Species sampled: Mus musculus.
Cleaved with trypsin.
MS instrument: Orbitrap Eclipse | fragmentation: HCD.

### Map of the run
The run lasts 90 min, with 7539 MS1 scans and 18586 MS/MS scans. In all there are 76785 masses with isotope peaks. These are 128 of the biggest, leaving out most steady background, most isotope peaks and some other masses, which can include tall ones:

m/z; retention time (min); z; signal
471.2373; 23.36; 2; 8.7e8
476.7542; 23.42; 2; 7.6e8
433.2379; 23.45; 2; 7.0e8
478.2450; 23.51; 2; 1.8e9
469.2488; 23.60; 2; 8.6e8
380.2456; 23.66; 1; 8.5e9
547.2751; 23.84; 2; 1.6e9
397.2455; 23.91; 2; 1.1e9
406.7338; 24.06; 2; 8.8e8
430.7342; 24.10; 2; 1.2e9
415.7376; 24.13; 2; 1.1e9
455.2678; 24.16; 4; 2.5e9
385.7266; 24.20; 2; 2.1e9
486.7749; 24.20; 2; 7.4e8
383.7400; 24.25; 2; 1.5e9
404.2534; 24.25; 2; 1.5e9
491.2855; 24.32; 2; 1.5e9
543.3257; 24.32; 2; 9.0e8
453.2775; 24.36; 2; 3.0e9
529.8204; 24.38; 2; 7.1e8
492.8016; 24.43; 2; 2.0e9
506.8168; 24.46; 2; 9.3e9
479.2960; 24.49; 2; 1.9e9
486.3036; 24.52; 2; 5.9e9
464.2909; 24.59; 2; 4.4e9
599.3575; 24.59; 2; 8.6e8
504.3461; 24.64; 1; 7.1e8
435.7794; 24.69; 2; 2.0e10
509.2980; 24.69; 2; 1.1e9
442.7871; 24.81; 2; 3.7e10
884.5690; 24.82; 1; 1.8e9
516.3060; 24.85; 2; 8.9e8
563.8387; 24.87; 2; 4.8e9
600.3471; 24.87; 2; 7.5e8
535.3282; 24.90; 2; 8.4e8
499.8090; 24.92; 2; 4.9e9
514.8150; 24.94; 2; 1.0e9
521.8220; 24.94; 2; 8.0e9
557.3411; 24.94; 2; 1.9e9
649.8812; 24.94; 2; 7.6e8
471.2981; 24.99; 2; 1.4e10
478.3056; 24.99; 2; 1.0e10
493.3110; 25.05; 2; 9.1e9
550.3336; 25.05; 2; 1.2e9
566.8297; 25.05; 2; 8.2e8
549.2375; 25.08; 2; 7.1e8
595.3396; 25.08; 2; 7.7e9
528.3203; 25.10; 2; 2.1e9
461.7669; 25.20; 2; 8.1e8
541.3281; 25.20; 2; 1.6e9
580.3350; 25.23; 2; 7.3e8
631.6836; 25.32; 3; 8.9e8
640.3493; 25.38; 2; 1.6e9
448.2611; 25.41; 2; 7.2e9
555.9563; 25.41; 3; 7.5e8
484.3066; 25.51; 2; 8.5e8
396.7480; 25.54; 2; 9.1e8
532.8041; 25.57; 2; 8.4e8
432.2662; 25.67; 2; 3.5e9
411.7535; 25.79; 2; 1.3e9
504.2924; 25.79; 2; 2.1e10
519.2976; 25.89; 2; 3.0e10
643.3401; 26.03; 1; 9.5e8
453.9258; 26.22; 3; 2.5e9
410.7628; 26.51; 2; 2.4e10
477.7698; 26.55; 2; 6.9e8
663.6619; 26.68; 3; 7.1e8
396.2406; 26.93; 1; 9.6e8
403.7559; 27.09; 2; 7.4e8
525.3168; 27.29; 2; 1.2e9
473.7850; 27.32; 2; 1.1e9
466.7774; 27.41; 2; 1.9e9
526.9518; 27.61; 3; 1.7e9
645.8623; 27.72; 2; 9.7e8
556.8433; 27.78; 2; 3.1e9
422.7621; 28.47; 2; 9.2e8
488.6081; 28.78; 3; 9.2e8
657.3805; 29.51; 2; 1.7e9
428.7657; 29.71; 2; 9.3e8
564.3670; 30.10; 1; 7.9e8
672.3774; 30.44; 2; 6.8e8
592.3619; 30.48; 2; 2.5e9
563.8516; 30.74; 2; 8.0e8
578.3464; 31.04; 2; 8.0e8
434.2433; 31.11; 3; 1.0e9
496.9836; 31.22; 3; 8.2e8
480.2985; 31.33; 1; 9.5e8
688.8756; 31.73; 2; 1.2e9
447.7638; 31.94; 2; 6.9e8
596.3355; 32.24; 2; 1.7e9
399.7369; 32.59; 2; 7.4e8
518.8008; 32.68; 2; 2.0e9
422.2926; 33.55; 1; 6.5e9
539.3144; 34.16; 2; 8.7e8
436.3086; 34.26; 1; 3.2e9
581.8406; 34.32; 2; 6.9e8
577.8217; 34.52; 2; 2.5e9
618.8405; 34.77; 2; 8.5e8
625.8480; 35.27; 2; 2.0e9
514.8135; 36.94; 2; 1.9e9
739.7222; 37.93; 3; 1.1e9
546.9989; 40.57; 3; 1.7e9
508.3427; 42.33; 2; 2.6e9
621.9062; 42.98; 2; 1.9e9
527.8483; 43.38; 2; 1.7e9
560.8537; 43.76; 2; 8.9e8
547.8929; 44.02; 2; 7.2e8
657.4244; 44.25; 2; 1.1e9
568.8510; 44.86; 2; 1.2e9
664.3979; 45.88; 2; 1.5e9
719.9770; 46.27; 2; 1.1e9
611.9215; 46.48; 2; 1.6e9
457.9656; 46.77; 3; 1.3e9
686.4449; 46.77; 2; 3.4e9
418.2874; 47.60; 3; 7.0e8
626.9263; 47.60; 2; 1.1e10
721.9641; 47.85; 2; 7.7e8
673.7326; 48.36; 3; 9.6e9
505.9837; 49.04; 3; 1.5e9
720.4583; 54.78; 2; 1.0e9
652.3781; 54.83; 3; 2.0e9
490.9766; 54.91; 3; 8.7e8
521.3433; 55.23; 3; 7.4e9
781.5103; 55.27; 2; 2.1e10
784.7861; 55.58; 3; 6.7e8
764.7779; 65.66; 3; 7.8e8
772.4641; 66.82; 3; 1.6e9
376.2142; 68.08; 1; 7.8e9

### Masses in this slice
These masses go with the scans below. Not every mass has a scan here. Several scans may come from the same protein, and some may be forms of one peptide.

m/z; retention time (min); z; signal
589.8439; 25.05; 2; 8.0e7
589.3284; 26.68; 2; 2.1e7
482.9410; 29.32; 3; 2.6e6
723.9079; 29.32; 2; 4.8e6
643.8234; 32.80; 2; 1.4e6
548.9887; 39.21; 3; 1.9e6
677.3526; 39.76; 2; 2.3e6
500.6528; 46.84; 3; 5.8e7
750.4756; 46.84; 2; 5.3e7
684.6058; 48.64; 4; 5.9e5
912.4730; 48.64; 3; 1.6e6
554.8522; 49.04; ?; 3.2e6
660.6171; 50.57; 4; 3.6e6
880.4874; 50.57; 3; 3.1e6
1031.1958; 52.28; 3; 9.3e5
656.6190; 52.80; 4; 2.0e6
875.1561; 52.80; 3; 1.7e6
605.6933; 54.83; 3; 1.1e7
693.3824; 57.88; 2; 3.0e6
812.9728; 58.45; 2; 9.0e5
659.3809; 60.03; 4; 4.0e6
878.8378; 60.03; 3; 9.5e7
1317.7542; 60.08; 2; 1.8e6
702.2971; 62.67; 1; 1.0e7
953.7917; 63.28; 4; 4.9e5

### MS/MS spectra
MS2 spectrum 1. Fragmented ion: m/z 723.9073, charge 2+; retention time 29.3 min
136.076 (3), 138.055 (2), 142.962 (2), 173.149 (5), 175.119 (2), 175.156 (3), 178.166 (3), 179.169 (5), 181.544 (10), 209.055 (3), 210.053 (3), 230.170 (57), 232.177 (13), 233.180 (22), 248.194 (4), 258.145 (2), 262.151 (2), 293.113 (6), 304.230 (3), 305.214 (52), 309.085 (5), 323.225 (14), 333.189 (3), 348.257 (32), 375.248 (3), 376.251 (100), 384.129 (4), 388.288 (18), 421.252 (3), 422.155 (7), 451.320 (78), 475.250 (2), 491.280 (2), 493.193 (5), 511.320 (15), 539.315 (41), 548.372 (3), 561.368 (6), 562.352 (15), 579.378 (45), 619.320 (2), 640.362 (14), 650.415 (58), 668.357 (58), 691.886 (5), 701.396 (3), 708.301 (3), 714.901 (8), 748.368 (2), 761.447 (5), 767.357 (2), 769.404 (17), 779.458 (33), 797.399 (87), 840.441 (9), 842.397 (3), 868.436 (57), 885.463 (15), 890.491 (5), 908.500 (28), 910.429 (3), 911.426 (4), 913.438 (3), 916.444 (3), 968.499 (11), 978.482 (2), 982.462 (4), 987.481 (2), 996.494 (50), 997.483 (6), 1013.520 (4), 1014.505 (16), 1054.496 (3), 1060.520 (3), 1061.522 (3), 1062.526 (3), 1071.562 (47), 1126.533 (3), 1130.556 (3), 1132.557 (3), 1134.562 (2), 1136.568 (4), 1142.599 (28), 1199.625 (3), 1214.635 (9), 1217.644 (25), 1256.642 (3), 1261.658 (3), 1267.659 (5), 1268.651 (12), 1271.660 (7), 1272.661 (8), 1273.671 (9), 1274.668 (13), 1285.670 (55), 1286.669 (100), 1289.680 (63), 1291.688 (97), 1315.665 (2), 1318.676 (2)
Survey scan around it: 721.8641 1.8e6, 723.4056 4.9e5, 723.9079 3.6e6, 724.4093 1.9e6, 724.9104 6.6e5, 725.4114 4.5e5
Peak identities:
- Y immonium, 136.076
- internal YE, 293.113
- whole tag, 305.214
- a1, 348.257
- b1, 376.251
- internal YEE, 422.155
- y1, 451.320
- internal YEEA, 493.193
- a2, 511.320
- b2, 539.315
- y2-H2O, 561.368
- y2-NH3, 562.352
- y2, 579.378
- a3, 640.362
- y3, 650.415
- b3, 668.357
- prec-H2O 2+, 714.901
- y4-H2O, 761.447
- a4, 769.404
- y4, 779.458
- b4, 797.399
- a5, 840.441
- b5, 868.436
- y5-H2O, 890.491
- y5, 908.500
- a6, 968.499
- b6-H2O, 978.482
- b6, 996.494
- y6, 1071.562
Shortlist:
1) (+304.21)-AYEEAQK(+304.21)	0.99

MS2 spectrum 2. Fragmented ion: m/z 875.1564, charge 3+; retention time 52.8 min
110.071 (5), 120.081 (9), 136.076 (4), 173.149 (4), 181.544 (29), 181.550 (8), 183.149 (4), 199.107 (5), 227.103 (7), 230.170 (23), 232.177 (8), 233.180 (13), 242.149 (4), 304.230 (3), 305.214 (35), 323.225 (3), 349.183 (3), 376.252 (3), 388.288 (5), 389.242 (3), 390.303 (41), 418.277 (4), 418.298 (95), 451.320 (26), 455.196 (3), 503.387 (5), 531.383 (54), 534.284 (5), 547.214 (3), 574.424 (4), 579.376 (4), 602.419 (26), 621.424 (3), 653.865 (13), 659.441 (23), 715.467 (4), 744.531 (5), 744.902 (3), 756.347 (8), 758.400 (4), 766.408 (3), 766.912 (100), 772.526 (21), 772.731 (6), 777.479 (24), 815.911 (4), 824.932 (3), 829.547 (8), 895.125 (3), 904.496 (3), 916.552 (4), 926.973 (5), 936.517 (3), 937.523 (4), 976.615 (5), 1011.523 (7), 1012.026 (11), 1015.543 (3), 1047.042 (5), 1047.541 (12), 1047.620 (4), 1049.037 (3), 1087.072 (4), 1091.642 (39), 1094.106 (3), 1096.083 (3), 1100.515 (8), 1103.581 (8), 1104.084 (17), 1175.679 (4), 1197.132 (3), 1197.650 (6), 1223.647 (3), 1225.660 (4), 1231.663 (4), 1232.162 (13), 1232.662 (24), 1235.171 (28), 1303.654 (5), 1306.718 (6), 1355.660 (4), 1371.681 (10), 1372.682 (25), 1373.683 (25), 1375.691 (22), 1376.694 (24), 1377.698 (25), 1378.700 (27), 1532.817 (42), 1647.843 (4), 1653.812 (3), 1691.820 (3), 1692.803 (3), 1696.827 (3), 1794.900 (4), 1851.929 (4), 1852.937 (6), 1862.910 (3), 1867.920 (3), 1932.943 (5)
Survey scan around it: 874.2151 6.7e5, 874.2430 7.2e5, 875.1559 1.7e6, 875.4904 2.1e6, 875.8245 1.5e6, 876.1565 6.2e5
Peak identities:
- F immonium, 120.081
- internal PT, 199.107
- internal PE, 227.103
- internal LAG, 242.149
- whole tag, 305.214
- y4 2+, 389.242
- a1, 390.303
- b1, 418.298
- y1, 451.320
- a2, 503.387
- b2, 531.383
- a3, 574.424
- y2, 579.376
- b3, 602.419
- y8 2+, 653.865
- b4, 659.441
- a5, 744.531
- internal PEMQNR, 756.347
- y10-NH3 2+, 758.400
- y10 2+, 766.912
- b5, 772.526
- y4, 777.479
- y11-NH3 2+, 815.911
- b6, 829.547
- y5-NH3, 916.552
- b7, 976.615
- y15 2+, 1011.523
- y15 2+ isotope, 1012.026
- y16 2+, 1047.042
- y16 2+ isotope, 1047.541
- y6, 1047.620
- b17 2+, 1087.072
- b8, 1091.642
- y17 2+, 1103.581
- y17 2+ isotope, 1104.084
- y7, 1175.679
- y8, 1306.718
- y10, 1532.817
- y11, 1647.843
- y12, 1794.900
- y13, 1851.929
- y13 isotope, 1852.937
Shortlist:
1) (+304.21)-ILAGLGFDPEMQNRPTQK(+304.21)	0.99

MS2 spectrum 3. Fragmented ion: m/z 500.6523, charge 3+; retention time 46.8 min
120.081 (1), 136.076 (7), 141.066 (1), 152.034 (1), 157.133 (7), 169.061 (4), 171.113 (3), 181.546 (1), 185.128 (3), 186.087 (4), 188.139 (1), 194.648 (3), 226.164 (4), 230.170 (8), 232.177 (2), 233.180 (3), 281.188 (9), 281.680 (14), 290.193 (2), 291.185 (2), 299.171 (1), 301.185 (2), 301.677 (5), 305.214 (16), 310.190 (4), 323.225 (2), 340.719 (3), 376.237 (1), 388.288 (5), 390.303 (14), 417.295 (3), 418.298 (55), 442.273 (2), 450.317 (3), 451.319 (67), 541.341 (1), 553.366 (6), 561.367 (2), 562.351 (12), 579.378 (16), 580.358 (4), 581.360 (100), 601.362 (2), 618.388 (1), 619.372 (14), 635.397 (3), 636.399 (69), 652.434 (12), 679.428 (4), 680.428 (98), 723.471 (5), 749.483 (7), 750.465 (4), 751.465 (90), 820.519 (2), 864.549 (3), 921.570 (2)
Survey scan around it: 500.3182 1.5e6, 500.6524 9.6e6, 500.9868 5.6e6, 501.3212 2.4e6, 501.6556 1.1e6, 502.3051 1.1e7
Peak identities:
- Y immonium, 136.076
- internal AI-CO, 157.133
- internal VA, 171.113
- internal AI, 185.128
- internal GQ, 186.087
- y1 2+, 226.164
- y2-NH3 2+, 281.680
- y2 2+, 290.193
- internal IGQ, 299.171
- whole tag, 305.214
- y3-NH3 2+, 310.190
- a1, 390.303
- b1, 418.298
- y1, 451.319
- a2, 553.366
- y2-H2O, 561.367
- y2-NH3, 562.351
- y2, 579.378
- b2, 581.360
- y3-H2O, 618.388
- y3-NH3, 619.372
- y3, 636.399
- a3, 652.434
- b3, 680.428
- a4, 723.471
- y4, 749.483
- b4, 751.465
- y5, 820.519
- b5, 864.549
- b6, 921.570
Shortlist:
1) (+304.21)-IYVAIGQK(+304.21)	0.99

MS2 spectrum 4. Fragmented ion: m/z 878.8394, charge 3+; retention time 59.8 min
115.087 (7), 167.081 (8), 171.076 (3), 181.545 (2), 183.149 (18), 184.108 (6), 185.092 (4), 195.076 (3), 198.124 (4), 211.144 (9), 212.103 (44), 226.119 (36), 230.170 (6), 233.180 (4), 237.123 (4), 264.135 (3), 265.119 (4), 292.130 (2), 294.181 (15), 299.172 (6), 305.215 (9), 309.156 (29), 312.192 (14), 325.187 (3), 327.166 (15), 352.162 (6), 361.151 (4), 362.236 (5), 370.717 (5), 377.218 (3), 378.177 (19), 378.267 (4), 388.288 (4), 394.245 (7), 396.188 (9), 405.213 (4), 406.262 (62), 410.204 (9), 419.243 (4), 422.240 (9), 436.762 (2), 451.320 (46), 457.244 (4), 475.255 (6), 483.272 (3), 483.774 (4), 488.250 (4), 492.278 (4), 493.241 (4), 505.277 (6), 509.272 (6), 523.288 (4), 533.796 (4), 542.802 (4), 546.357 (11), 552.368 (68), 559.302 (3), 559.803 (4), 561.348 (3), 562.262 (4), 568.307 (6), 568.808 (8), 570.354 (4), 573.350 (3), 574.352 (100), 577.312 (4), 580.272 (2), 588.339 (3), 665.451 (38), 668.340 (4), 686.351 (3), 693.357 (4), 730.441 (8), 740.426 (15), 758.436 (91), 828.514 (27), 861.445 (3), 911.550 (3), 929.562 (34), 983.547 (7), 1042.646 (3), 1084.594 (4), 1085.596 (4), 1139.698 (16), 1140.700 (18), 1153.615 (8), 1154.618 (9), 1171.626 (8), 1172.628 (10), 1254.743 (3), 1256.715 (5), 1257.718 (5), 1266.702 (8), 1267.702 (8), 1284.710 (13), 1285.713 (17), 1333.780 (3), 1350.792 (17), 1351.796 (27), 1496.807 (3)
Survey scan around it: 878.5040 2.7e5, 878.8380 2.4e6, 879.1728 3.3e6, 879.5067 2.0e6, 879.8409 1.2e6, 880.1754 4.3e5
Peak identities:
- internal PS-H2O, 167.081
- internal LP-CO, 183.149
- internal PN-CO, 184.108
- internal PS, 185.092
- internal PQ-CO, 198.124
- internal LP, 211.144
- internal PN, 212.103
- internal PQ, 226.119
- internal TY-CO, 237.123
- internal TY, 265.119
- internal PIT-H2O, 294.181
- whole tag, 305.215
- internal PNP, 309.156
- internal PIT, 312.192
- internal LPN, 325.187
- internal PQT, 327.166
- a1, 378.267
- b1, 406.262
- internal PSPQ, 410.204
- internal LPNP, 422.240
- y1, 451.320
- internal PITY, 475.255
- internal PNPIT, 523.288
- a3, 546.357
- y2, 552.368
- y7-H2O 2+, 561.348
- y7 2+, 570.354
- b3, 574.352
- internal PITYL, 588.339
- y3, 665.451
- internal PNPITY, 686.351
- a5, 730.441
- b5-H2O, 740.426
- b5, 758.436
- y4, 828.514
- y5-H2O, 911.550
- y5, 929.562
- b7, 983.547
- y6, 1042.646
- b8, 1084.594
- b8 isotope, 1085.596
- y7, 1139.698
- y7 isotope, 1140.700
- b9-H2O, 1153.615
- b9-H2O isotope, 1154.618
- b9, 1171.626
- b9 isotope, 1172.628
- a10, 1256.715
- a10 isotope, 1257.718
- b10-H2O, 1266.702
- b10-H2O isotope, 1267.702
- b10, 1284.710
- b10 isotope, 1285.713
- y9, 1350.792
- y9 isotope, 1351.796
Shortlist:
1) (+304.21)-TPAPSPQTSLPNPITYLTK(+304.21)	0.99

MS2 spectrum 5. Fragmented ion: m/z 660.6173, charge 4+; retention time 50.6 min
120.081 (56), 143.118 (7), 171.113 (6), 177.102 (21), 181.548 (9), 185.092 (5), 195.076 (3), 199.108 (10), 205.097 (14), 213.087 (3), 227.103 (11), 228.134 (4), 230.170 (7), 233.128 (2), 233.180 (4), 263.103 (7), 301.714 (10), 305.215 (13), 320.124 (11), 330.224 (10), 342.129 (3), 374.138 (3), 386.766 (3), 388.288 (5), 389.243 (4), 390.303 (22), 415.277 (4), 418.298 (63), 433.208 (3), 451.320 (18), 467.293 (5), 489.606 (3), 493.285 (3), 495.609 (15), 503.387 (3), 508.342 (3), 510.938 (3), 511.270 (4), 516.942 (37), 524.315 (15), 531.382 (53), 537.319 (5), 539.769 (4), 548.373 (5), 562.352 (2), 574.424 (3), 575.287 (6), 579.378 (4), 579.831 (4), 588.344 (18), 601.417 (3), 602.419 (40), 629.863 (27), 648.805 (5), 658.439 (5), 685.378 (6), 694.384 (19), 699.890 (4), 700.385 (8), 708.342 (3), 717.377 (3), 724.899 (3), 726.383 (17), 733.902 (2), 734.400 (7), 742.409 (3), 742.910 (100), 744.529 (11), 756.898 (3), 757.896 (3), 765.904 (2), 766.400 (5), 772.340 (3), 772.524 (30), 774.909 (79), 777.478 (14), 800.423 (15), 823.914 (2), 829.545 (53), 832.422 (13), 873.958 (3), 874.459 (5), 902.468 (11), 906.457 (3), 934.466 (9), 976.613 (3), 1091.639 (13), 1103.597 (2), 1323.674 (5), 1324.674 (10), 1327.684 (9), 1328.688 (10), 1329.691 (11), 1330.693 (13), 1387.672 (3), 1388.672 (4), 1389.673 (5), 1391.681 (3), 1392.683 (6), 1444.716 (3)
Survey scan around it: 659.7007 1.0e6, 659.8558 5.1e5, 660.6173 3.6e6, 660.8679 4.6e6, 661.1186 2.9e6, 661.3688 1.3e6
Relative to scan 2, this peptide measures about 15.99 Da heavier. Shared peaks include scan 2's b5, b6, b7, b8, y1, y2, y4 and y4 2+. Shifted by that mass, divided by the ion's charge: scan 2's y10 2+ to 774.909.
Peak identities:
- F immonium, 120.081
- internal GL-CO, 143.118
- internal GL, 171.113
- internal GF-CO, 177.102
- internal DP-CO, 185.092
- internal PT, 199.108
- internal GF, 205.097
- internal DP, 213.087
- internal PE, 227.103
- internal GLG, 228.134
- internal FD, 263.103
- whole tag, 305.215
- internal GFD, 320.124
- internal DPE, 342.129
- internal PEM(+15.99), 374.138
- y4 2+, 389.243
- a1, 390.303
- b1, 418.298
- internal LGFD, 433.208
- y1, 451.320
- y5 2+, 467.293
- a2, 503.387
- y10 3+, 516.942
- y6 2+, 524.315
- b2, 531.382
- y2-NH3, 562.352
- a3, 574.424
- y2, 579.378
- y7-NH3 2+, 579.831
- y7 2+, 588.344
- b3, 602.419
- y9-CH4SO 2+, 694.384
- y9-H2O 2+, 717.377
- y9 2+, 726.383
- y10-CH4SO 2+, 742.910
- a5, 744.529
- y10-H2O 2+, 765.904
- y10-NH3 2+, 766.400
- internal PEM(+15.99)QNR, 772.340
- b5, 772.524
- y10 2+, 774.909
- y4, 777.478
- y11-CH4SO 2+, 800.423
- y11-NH3 2+, 823.914
- b6, 829.545
- y11 2+, 832.422
- y13-CH4SO 2+, 902.468
- y13 2+, 934.466
- b7, 976.613
- b8, 1091.639
Shortlist:
1) (+304.21)-ILAGLGFDPEM(+15.99)QNRPTQK(+304.21)	0.99

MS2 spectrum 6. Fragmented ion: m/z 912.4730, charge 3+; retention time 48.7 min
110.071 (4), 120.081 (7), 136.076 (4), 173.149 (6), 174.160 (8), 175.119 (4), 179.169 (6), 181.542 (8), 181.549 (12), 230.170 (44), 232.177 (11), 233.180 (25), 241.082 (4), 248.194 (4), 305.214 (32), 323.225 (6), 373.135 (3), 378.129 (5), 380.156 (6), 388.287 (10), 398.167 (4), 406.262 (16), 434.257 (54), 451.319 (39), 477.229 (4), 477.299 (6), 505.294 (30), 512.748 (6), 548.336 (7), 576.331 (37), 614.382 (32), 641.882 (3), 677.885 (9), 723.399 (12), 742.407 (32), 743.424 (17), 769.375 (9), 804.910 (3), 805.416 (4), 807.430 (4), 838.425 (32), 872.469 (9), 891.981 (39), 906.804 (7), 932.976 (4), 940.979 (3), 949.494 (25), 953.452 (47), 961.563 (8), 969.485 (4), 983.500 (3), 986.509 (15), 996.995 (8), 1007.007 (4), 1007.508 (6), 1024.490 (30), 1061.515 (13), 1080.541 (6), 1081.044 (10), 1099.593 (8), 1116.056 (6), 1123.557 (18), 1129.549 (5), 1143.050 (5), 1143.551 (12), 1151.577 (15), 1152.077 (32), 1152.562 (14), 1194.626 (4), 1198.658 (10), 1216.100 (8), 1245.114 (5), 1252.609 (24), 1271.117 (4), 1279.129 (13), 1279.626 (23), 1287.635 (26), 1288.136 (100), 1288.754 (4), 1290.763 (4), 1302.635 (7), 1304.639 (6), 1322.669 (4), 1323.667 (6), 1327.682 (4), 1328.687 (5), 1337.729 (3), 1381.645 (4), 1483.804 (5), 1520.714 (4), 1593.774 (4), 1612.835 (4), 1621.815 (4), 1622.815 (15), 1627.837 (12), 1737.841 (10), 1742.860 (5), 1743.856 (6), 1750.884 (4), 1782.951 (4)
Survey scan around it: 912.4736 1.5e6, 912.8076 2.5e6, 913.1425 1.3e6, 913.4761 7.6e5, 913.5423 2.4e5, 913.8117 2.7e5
Peak identities:
- F immonium, 120.081
- Y immonium, 136.076
- whole tag, 305.214
- internal NEE, 373.135
- internal FDD, 378.129
- a1, 406.262
- b1, 434.257
- y1, 451.319
- a2, 477.299
- b2, 505.294
- a3, 548.336
- b3, 576.331
- y2, 614.382
- y8 2+, 677.885
- b4, 723.399
- y9 2+, 742.407
- y3, 743.424
- b11 2+, 769.375
- b5, 838.425
- y4, 872.469
- y12 2+, 891.981
- prec-NH3 3+, 906.804
- y13-NH3 2+, 940.979
- y13 2+, 949.494
- b6, 953.452
- y5-NH3, 969.485
- y5, 986.509
- b15 2+, 996.995
- y14 2+, 1007.007
- y14 2+ isotope, 1007.508
- b7, 1024.490
- b16 2+, 1061.515
- y15 2+, 1080.541
- y15 2+ isotope, 1081.044
- y6, 1099.593
- y16 2+, 1116.056
- b8, 1123.557
- b17 2+, 1143.050
- b17 2+ isotope, 1143.551
- y17 2+, 1151.577
- y17 2+ isotope, 1152.077
- y7, 1198.658
- b9, 1252.609
- y8-NH3, 1337.729
- b10, 1381.645
- y9, 1483.804
- b11-NH3, 1520.714
- y10, 1612.835
- y12, 1782.951
Shortlist:
1) (+304.21)-EAAFDDAVEERVINEEYK(+304.21)	0.99

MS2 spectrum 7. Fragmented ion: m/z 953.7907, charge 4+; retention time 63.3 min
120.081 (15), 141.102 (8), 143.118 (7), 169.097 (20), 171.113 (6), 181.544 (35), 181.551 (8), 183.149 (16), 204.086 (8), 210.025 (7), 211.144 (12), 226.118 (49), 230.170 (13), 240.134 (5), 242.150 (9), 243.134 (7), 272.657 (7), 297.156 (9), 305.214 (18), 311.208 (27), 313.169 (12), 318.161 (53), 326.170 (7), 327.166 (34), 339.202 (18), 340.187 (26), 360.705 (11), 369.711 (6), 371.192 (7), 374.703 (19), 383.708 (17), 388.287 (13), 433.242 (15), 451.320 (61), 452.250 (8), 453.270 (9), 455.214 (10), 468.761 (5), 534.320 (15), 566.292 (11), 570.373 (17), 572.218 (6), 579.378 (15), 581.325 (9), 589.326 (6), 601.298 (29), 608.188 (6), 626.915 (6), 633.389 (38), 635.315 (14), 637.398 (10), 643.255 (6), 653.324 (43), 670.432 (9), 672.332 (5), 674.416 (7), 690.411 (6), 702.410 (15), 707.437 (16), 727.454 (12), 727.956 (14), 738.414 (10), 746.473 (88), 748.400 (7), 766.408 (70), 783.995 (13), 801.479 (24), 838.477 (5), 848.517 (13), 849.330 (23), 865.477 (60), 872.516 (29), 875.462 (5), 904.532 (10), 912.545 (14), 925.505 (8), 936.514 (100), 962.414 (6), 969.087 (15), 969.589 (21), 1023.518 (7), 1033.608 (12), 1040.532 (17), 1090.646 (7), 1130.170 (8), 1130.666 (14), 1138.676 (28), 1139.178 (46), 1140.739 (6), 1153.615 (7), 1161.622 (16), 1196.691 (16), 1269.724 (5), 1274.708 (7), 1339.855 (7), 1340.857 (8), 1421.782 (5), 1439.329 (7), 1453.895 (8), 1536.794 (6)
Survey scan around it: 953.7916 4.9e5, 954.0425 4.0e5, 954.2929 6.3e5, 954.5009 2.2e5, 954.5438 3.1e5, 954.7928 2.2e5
Peak identities:
- F immonium, 120.081
- internal PAG, 226.118
- internal APA, 240.134
- internal AGI, 242.150
- internal APAG, 297.156
- whole tag, 305.214
- internal DPL, 326.170
- internal VAPA, 339.202
- internal PLE, 340.187
- internal ELQ, 371.192
- y1, 451.320
- b1, 452.250
- internal PLEL, 453.270
- internal DPLE, 455.214
- b2, 566.292
- y4 2+, 570.373
- y2, 579.378
- internal PLELQ, 581.325
- b3-CH4SO, 589.326
- internal PAGIFD, 601.298
- y5 2+, 626.915
- b3-H2O, 635.315
- b3, 653.324
- y6 2+, 670.432
- y3-NH3, 690.411
- b4-CH4SO, 702.410
- y3, 707.437
- y7 2+, 727.454
- y7 2+ isotope, 727.956
- a4, 738.414
- b4-H2O, 748.400
- b4, 766.408
- y8 2+, 783.995
- b5-CH4SO, 801.479
- y9 2+, 848.517
- b5, 865.477
- b6-CH4SO, 872.516
- y10 2+, 912.545
- b6, 936.514
- y11 2+, 969.087
- y11 2+ isotope, 969.589
- y12 2+, 1033.608
- y14-NH3 2+, 1130.170
- y14-NH3 2+ isotope, 1130.666
- y14 2+, 1138.676
- y14 2+ isotope, 1139.178
- b9, 1161.622
- y16 2+, 1269.724
- b10, 1274.708
- y6, 1339.855
- y6 isotope, 1340.857
- b11, 1421.782
- y7, 1453.895
- b12, 1536.794
Shortlist:
1) (+304.21)-M(+15.99)NSIVAPAGIFDPLELQELNSLK(+304.21)QQK(+304.21)	0.99

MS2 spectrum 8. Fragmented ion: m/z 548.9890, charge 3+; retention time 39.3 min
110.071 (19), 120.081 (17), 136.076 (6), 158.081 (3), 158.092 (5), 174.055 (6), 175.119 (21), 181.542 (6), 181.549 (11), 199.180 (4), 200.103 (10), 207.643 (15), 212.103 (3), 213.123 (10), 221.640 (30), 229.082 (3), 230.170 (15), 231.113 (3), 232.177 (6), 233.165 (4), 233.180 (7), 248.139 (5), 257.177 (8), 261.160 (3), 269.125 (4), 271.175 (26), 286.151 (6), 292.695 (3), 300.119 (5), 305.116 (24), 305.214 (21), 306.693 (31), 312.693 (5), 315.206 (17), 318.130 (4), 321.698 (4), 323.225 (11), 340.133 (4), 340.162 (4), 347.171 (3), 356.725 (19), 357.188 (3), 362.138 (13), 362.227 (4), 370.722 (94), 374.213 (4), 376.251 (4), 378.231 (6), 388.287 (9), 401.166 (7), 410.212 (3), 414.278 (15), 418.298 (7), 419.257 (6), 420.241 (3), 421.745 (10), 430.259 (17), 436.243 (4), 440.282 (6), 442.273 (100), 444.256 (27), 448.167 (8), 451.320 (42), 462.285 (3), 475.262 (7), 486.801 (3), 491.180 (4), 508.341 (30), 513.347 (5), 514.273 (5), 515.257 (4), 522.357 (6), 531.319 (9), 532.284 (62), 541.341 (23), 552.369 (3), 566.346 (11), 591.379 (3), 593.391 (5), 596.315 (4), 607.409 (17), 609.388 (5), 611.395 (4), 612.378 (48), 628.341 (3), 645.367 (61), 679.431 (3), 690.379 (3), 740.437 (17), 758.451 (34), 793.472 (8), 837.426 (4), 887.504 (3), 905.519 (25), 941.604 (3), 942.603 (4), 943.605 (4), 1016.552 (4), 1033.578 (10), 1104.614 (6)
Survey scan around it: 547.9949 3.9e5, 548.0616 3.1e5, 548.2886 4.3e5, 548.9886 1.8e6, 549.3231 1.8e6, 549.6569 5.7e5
Peak identities:
- H immonium, 110.071
- F immonium, 120.081
- y1-NH3, 158.092
- y1, 175.119
- internal AQ, 200.103
- b1 2+, 221.640
- internal FL-CO, 233.165
- internal FL, 261.160
- b2 2+, 271.175
- y2-NH3, 286.151
- whole tag, 305.214
- b3 2+, 306.693
- internal AQF, 347.171
- y3-NH3, 357.188
- b4 2+, 370.722
- y3, 374.213
- a1, 414.278
- b1, 442.273
- b5 2+, 444.256
- y4, 475.262
- a2, 513.347
- y5-H2O, 514.273
- y5-NH3, 515.257
- y5, 532.284
- b2, 541.341
- b3, 612.378
- y6-NH3, 628.341
- y6, 645.367
- b4, 740.437
- y7, 758.451
- b5, 887.504
- y8, 905.519
- y9-NH3, 1016.552
- y9, 1033.578
- y10, 1104.614
Shortlist:
1) (+304.21)-HVAQFLIGTAQR	0.99

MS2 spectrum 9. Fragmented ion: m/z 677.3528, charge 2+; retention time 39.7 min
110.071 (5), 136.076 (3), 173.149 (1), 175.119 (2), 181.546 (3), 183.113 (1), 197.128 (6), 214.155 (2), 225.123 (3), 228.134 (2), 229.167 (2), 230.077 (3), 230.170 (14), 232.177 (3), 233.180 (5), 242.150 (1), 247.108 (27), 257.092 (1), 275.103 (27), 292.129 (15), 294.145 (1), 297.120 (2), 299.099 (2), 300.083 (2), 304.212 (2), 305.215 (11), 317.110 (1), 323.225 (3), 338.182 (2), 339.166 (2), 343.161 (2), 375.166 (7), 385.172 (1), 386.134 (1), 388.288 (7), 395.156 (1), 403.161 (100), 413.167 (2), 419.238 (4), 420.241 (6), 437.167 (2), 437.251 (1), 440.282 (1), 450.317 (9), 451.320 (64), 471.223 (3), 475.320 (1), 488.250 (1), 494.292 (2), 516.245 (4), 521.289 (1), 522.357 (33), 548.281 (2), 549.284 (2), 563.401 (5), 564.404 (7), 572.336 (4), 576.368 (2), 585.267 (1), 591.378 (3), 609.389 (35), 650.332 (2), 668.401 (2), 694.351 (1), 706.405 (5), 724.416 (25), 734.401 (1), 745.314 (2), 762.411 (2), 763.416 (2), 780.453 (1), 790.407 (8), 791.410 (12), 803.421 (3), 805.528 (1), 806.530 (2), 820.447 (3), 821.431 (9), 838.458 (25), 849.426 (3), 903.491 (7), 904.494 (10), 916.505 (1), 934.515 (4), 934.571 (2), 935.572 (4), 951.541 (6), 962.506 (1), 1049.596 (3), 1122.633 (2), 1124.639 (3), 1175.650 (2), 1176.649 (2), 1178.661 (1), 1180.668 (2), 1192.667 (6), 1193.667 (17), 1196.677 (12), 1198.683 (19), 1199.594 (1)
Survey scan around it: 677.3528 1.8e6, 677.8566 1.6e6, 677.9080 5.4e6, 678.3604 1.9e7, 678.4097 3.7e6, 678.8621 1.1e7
Peak identities: none made
Shortlist: unidentified

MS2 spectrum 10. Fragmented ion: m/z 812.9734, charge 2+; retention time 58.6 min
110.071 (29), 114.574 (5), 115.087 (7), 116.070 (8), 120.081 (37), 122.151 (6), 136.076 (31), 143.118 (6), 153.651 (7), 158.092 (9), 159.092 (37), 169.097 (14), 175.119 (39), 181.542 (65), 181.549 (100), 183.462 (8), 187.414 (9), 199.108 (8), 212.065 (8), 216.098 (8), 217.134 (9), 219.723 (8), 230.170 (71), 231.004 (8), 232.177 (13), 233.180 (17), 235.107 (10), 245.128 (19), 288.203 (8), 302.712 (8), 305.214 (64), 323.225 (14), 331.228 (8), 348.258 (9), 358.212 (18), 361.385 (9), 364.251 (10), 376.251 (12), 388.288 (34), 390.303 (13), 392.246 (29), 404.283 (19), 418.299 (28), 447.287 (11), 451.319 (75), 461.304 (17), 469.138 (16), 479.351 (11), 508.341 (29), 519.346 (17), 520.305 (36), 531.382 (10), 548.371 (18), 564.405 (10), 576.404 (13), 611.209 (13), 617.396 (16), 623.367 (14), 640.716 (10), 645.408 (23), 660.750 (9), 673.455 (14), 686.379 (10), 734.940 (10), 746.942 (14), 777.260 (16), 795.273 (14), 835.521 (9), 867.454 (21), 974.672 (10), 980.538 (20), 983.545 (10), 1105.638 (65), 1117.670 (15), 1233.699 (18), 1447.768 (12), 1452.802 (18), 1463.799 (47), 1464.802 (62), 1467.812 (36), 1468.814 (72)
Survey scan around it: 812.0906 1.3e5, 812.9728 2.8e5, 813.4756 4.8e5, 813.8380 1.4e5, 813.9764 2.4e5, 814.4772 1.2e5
Peak identities:
- F immonium, 120.081
- Y immonium, 136.076
- y1-NH3, 158.092
- y1, 175.119
- y2, 288.203
- whole tag, 305.214
- internal IPF, 358.212
- a1, 364.251
- b1, 392.246
- b2, 520.305
- y5, 645.408
- b4-H2O, 686.379
- b5, 867.454
- b6, 980.538
- y9, 1105.638
- y10, 1233.699
Shortlist:
1) (+304.21)-SQPSYIPFLLR	0.99

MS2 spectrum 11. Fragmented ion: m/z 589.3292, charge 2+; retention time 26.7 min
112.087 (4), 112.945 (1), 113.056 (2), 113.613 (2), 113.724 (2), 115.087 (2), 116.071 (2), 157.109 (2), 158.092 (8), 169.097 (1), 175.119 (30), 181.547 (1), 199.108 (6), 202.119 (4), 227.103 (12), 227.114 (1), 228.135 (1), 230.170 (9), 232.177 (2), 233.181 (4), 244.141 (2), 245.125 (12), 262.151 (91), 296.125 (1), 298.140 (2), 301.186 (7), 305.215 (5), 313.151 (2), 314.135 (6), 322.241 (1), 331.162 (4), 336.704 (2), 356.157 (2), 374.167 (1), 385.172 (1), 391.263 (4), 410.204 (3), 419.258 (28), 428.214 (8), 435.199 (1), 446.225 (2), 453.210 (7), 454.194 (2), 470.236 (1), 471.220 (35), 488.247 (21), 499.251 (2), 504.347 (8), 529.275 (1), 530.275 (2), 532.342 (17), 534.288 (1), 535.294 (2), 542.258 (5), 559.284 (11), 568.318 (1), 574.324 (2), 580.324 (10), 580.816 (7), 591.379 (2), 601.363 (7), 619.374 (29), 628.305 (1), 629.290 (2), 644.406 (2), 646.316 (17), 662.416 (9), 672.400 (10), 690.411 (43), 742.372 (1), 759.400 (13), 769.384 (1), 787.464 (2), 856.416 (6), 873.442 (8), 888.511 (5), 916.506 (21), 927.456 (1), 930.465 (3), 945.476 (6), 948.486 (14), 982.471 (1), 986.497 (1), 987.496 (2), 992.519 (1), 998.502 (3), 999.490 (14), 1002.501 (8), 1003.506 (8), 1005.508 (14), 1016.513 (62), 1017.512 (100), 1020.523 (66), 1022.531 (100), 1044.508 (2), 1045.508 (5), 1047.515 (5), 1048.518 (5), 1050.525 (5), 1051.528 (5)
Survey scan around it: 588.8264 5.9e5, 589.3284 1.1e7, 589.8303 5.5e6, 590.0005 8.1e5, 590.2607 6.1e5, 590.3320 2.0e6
Peak identities:
- R-NH3 immonium, 112.087
- y1-H2O, 157.109
- y1-NH3, 158.092
- internal AP, 169.097
- y1, 175.119
- internal PE-CO, 199.108
- internal PE, 227.103
- y2-H2O, 244.141
- y2-NH3, 245.125
- y2, 262.151
- internal PES-H2O, 296.125
- internal APE, 298.140
- whole tag, 305.215
- internal PES, 314.135
- y3-NH3, 374.167
- internal SAPE, 385.172
- a1, 391.263
- b1, 419.258
- y4-H2O, 470.236
- y4-NH3, 471.220
- y4, 488.247
- a2, 504.347
- b2, 532.342
- y5-NH3, 542.258
- y5, 559.284
- prec-H2O 2+, 580.324
- prec-NH3 2+, 580.816
- a3, 591.379
- b3-H2O, 601.363
- b3, 619.374
- y6-H2O, 628.305
- y6-NH3, 629.290
- y6, 646.316
- a4, 662.416
- b4-H2O, 672.400
- b4, 690.411
- y7-NH3, 742.372
- y7, 759.400
- b5, 787.464
- a6, 888.511
- b6, 916.506
Shortlist:
1) (+304.21)-NISAPESR	0.99

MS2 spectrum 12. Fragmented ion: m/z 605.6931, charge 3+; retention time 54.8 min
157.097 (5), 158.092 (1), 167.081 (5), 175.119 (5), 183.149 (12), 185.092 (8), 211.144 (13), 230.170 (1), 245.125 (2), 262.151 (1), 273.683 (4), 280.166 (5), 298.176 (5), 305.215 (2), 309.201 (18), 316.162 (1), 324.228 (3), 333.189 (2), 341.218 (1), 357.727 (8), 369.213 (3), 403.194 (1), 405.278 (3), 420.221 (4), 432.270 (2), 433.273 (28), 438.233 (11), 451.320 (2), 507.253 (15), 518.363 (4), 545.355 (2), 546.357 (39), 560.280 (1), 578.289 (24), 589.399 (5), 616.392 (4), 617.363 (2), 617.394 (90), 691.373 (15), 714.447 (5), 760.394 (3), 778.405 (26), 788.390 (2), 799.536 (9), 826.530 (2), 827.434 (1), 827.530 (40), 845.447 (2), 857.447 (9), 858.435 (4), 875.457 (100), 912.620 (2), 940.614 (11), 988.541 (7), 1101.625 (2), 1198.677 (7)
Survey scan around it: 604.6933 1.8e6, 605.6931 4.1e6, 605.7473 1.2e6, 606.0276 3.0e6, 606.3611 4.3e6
Peak identities:
- internal PS-CO, 157.097
- y1-NH3, 158.092
- internal PS-H2O, 167.081
- y1, 175.119
- internal PL-CO, 183.149
- internal PS, 185.092
- internal PL, 211.144
- y2-NH3, 245.125
- y2, 262.151
- internal LPS-H2O, 280.166
- internal LPS, 298.176
- whole tag, 305.215
- y3-NH3, 316.162
- internal PLL, 324.228
- y3, 333.189
- internal PSLA, 369.213
- y4-NH3, 403.194
- a1, 405.278
- y4, 420.221
- b1, 433.273
- y9 2+, 438.233
- y5, 507.253
- a2, 518.363
- b2, 546.357
- y6-H2O, 560.280
- y6, 578.289
- a3, 589.399
- b3, 617.394
- y7, 691.373
- b4, 714.447
- y8-H2O, 760.394
- y8, 778.405
- a5, 799.536
- b5, 827.530
- y9-H2O, 857.447
- y9-NH3, 858.435
- y9, 875.457
- a6, 912.620
- b6, 940.614
- y10, 988.541
- y11, 1101.625
- y12, 1198.677
Shortlist:
1) (+304.21)-QLAPLLPSLASSASR	0.99

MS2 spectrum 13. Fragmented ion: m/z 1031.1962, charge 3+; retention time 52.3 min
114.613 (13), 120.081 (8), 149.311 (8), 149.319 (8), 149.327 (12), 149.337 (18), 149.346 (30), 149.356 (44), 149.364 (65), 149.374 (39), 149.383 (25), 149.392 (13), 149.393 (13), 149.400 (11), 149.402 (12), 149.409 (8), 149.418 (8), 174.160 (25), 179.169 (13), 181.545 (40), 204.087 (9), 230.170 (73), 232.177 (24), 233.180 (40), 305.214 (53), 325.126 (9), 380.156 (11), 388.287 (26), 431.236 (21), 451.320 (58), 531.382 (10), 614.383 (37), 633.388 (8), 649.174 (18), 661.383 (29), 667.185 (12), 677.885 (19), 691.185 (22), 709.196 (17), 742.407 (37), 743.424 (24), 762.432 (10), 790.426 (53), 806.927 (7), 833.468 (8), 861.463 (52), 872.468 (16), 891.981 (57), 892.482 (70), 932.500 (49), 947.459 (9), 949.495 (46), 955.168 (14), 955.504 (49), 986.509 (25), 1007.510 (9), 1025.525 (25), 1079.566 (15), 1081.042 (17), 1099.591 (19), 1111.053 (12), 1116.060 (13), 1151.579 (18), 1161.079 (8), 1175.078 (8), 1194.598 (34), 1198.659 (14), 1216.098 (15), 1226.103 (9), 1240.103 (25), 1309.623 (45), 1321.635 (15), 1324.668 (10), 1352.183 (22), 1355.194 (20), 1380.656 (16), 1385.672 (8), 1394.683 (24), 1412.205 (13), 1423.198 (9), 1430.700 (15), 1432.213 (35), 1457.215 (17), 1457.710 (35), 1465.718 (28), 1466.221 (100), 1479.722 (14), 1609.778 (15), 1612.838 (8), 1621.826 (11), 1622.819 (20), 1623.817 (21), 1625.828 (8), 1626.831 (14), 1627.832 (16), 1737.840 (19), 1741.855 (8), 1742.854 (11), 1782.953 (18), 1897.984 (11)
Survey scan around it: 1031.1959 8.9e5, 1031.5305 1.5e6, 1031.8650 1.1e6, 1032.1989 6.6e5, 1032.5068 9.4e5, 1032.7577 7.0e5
Against scan 6, the neutral mass is about 356.17 Da heavier. Recurring here: that scan's y8 2+, y9 2+, y10, y12, y12 2+, y13 2+, y16 2+ and y17 2+. Moved by the same mass: that scan's b1 to 790.426 (b4 here), b2 to 861.463 (b5 here), b3 to 932.500 (b6 here), b4 to 1079.566 (b7 here), b5 to 1194.598 (b8 here).
Peak identities:
- F immonium, 120.081
- whole tag, 305.214
- b5 2+, 431.236
- y1, 451.320
- y2, 614.383
- a3, 633.388
- b3, 661.383
- y8 2+, 677.885
- y9 2+, 742.407
- y3, 743.424
- a4, 762.432
- b4, 790.426
- y10 2+, 806.927
- a5, 833.468
- b5, 861.463
- y4, 872.468
- y12 2+, 891.981
- y12 2+ isotope, 892.482
- b6, 932.500
- b14 2+, 947.459
- y13 2+, 949.495
- y19 3+, 955.168
- y5, 986.509
- prec-NH3 3+, 1025.525
- b7, 1079.566
- y6, 1099.591
- y16 2+, 1116.060
- y17 2+, 1151.579
- b18 2+, 1175.078
- b8, 1194.598
- y7, 1198.659
- y18 2+, 1216.098
- b9, 1309.623
- b10, 1380.656
- b11, 1479.722
- y10, 1612.838
- y12, 1782.953
- y13, 1897.984
Shortlist:
1) (+42.01)-ADK(+304.21)EAAFDDAVEERVINEEYK(+304.21)	0.99

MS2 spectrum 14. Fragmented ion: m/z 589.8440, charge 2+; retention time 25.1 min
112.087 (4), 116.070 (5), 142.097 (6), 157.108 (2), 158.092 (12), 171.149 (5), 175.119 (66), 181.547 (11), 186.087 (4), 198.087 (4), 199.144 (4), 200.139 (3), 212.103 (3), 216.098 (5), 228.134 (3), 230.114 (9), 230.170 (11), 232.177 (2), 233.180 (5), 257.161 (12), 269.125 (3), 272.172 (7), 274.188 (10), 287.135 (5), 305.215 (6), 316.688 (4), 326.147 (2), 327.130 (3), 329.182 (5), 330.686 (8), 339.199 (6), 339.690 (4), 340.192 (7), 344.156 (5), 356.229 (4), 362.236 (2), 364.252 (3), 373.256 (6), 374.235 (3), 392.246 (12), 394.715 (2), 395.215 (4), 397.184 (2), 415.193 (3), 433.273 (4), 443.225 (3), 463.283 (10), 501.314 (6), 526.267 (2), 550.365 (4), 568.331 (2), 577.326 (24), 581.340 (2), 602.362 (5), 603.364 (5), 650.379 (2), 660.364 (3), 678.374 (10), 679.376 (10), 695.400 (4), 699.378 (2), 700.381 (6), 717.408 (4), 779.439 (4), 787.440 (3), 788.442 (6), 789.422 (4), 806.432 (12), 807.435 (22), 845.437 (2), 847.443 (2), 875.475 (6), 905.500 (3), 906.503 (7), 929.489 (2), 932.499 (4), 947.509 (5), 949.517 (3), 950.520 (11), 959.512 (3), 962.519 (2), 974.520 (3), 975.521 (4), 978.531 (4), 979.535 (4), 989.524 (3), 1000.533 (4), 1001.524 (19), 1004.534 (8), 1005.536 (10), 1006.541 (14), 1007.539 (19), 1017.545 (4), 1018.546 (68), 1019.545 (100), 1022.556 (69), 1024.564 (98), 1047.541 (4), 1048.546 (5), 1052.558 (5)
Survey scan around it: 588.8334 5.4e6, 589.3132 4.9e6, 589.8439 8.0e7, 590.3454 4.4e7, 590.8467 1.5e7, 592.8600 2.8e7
Peak identities:
- R-NH3 immonium, 112.087
- y1-H2O, 157.108
- y1-NH3, 158.092
- y1, 175.119
- y2-NH3, 257.161
- internal ANT-H2O, 269.125
- y2, 274.188
- internal ANT, 287.135
- whole tag, 305.215
- internal NTQ-H2O, 326.147
- internal TQV, 329.182
- internal NTQ, 344.156
- y3-NH3, 356.229
- a1, 364.252
- y3, 373.256
- b1, 392.246
- internal ANTQ, 415.193
- internal NTQV, 443.225
- b2, 463.283
- y4, 501.314
- b3, 577.326
- y5, 602.362
- a4, 650.379
- b4-H2O, 660.364
- b4, 678.374
- y6-NH3, 699.378
- y7, 787.440
- b5, 806.432
- b6, 905.500
Shortlist:
1) (+304.21)-SANTQVVR	0.99

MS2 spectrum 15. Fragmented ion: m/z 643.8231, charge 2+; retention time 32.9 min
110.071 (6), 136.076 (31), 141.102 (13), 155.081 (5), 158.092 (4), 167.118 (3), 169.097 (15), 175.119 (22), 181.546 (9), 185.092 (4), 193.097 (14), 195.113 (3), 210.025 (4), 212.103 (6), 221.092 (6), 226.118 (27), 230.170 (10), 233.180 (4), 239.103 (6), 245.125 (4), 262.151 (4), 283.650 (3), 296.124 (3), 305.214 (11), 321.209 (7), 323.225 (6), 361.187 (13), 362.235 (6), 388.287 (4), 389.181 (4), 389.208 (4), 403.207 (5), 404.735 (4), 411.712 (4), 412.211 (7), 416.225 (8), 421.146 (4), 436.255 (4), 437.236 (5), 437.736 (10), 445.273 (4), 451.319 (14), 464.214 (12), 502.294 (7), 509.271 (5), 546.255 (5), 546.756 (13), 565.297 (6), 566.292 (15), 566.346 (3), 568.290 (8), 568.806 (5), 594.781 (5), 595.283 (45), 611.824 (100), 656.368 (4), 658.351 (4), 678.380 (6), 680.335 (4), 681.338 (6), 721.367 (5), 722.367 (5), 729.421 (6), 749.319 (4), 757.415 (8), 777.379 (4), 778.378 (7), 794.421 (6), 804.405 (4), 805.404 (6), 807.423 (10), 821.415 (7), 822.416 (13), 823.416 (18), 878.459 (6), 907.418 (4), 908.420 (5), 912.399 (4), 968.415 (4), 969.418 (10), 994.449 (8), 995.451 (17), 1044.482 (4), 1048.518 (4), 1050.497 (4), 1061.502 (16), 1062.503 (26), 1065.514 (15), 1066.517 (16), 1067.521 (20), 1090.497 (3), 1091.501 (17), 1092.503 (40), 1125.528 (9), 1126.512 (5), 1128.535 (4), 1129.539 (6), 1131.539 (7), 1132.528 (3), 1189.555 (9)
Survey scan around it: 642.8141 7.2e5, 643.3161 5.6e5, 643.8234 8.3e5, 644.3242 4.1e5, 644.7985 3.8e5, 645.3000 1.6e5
Peak identities:
- y1-NH3, 158.092
- y1, 175.119
- y2-NH3, 245.125
- y2, 262.151
- whole tag, 305.214
- y4-CH4SO, 416.225
- b1, 436.255
- b2, 565.297
- prec-CH4SO 2+, 611.824
- y6-CH4SO, 658.351
- b3, 678.380
- b4, 807.423
- b5, 878.459
Shortlist:
1) (+304.21)-MELEAM(+15.99)SR	0.90

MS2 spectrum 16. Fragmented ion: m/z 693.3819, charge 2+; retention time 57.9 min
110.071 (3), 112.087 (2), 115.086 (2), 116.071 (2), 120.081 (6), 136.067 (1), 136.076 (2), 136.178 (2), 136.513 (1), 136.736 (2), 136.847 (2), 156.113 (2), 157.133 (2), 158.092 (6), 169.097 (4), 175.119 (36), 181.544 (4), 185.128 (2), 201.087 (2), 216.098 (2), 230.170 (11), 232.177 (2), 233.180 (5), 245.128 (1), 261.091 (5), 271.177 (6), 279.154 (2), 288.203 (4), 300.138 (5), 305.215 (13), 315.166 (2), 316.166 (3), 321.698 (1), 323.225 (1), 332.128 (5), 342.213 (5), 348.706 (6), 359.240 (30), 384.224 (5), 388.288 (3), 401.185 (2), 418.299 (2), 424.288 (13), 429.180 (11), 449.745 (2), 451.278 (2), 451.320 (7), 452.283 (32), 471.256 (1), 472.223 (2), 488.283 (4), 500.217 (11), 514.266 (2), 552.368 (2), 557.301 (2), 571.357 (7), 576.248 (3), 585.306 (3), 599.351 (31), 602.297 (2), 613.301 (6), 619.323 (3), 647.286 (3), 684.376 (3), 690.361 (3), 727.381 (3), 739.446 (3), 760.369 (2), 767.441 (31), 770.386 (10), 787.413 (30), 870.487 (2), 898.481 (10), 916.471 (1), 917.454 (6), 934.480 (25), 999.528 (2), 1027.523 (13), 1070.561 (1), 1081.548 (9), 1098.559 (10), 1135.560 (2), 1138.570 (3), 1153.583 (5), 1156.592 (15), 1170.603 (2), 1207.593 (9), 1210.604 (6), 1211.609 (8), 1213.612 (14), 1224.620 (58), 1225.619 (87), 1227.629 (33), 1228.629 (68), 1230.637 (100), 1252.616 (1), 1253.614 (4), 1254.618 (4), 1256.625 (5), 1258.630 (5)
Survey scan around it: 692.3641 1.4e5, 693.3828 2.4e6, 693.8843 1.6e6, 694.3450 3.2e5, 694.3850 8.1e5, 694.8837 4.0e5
Peak identities:
- R-NH3 immonium, 112.087
- F immonium, 120.081
- y1-NH3, 158.092
- y1, 175.119
- y2-NH3, 271.177
- y2, 288.203
- internal PAM, 300.138
- whole tag, 305.215
- internal FPA, 316.166
- internal AME, 332.128
- y3-NH3, 342.213
- y3, 359.240
- a1, 424.288
- internal PAME, 429.180
- b1, 452.283
- y4-NH3, 471.256
- y4, 488.283
- internal PAMEA, 500.217
- a2, 571.357
- b2, 599.351
- y5-NH3, 602.297
- internal PAMEAL, 613.301
- y5, 619.323
- prec-H2O 2+, 684.376
- y6, 690.361
- a4, 739.446
- b4, 767.441
- y7-NH3, 770.386
- y7, 787.413
- a5, 870.487
- b5, 898.481
- y8-H2O, 916.471
- y8-NH3, 917.454
- y8, 934.480
- a6, 999.528
- b6, 1027.523
- a7, 1070.561
- b7, 1098.559
Shortlist:
1) (+304.21)-FFPAMEALR	0.99

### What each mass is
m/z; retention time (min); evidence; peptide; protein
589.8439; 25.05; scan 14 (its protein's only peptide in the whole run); (+304.21)-SANTQVVR; Arhgap1 (rests on one peptide)
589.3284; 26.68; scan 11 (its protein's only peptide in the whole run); (+304.21)-NISAPESR; Mrpl44 (rests on one peptide)
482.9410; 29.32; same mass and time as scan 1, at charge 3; (+304.21)-AYEEAQK(+304.21); Dhx16
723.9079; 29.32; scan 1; (+304.21)-AYEEAQK(+304.21); Dhx16
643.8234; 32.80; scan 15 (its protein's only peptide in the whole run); (+304.21)-MELEAM(+15.99)SR; Tmem258 (rests on one peptide)
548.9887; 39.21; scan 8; (+304.21)-HVAQFLIGTAQR; Dhx16
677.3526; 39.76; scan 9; unknown; -
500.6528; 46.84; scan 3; (+304.21)-IYVAIGQK(+304.21); Atp5f1a
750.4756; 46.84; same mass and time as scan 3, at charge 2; (+304.21)-IYVAIGQK(+304.21); Atp5f1a
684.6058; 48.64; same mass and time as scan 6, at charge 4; (+304.21)-EAAFDDAVEERVINEEYK(+304.21); Rbbp4
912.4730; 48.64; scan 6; (+304.21)-EAAFDDAVEERVINEEYK(+304.21); Rbbp4
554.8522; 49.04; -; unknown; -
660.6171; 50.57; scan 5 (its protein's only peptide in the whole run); (+304.21)-ILAGLGFDPEM(+15.99)QNRPTQK(+304.21); Abcf1 (rests on one peptide)
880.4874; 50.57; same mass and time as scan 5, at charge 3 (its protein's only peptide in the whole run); (+304.21)-ILAGLGFDPEM(+15.99)QNRPTQK(+304.21); Abcf1 (rests on one peptide)
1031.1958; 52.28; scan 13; (+42.01)-ADK(+304.21)EAAFDDAVEERVINEEYK(+304.21); Rbbp4
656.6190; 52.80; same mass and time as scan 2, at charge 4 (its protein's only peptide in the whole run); (+304.21)-ILAGLGFDPEMQNRPTQK(+304.21); Abcf1 (rests on one peptide)
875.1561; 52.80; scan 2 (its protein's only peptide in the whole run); (+304.21)-ILAGLGFDPEMQNRPTQK(+304.21); Abcf1 (rests on one peptide)
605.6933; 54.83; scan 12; (+304.21)-QLAPLLPSLASSASR; Hnrnpdl
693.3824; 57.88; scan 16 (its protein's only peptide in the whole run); (+304.21)-FFPAMEALR; Predicted gene 45808 (A0A1B0GSH8) (rests on one peptide)
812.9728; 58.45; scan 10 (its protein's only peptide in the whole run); (+304.21)-SQPSYIPFLLR; Celsr2 (rests on one peptide)
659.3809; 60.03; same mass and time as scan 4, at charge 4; (+304.21)-TPAPSPQTSLPNPITYLTK(+304.21); Ndufb10
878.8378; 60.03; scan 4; (+304.21)-TPAPSPQTSLPNPITYLTK(+304.21); Ndufb10
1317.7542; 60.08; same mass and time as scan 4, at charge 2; (+304.21)-TPAPSPQTSLPNPITYLTK(+304.21); Ndufb10
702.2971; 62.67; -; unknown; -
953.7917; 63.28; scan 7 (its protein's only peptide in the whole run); (+304.21)-M(+15.99)NSIVAPAGIFDPLELQELNSLK(+304.21)QQK(+304.21); Slc22a4 (rests on one peptide)

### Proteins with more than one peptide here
- Scans 1 and 8: 2 peptides of Pre-mRNA-splicing factor ATP-dependent RNA helicase DHX16 (Dhx16, Q921Y1). These scans cover residues 25-36 and 207-213 of its 1044 residues.
- Scans 6 and 13: 2 peptides of Histone-binding protein RBBP4 (Rbbp4, Q60972). These scans cover residues 2-22 of its 425 residues.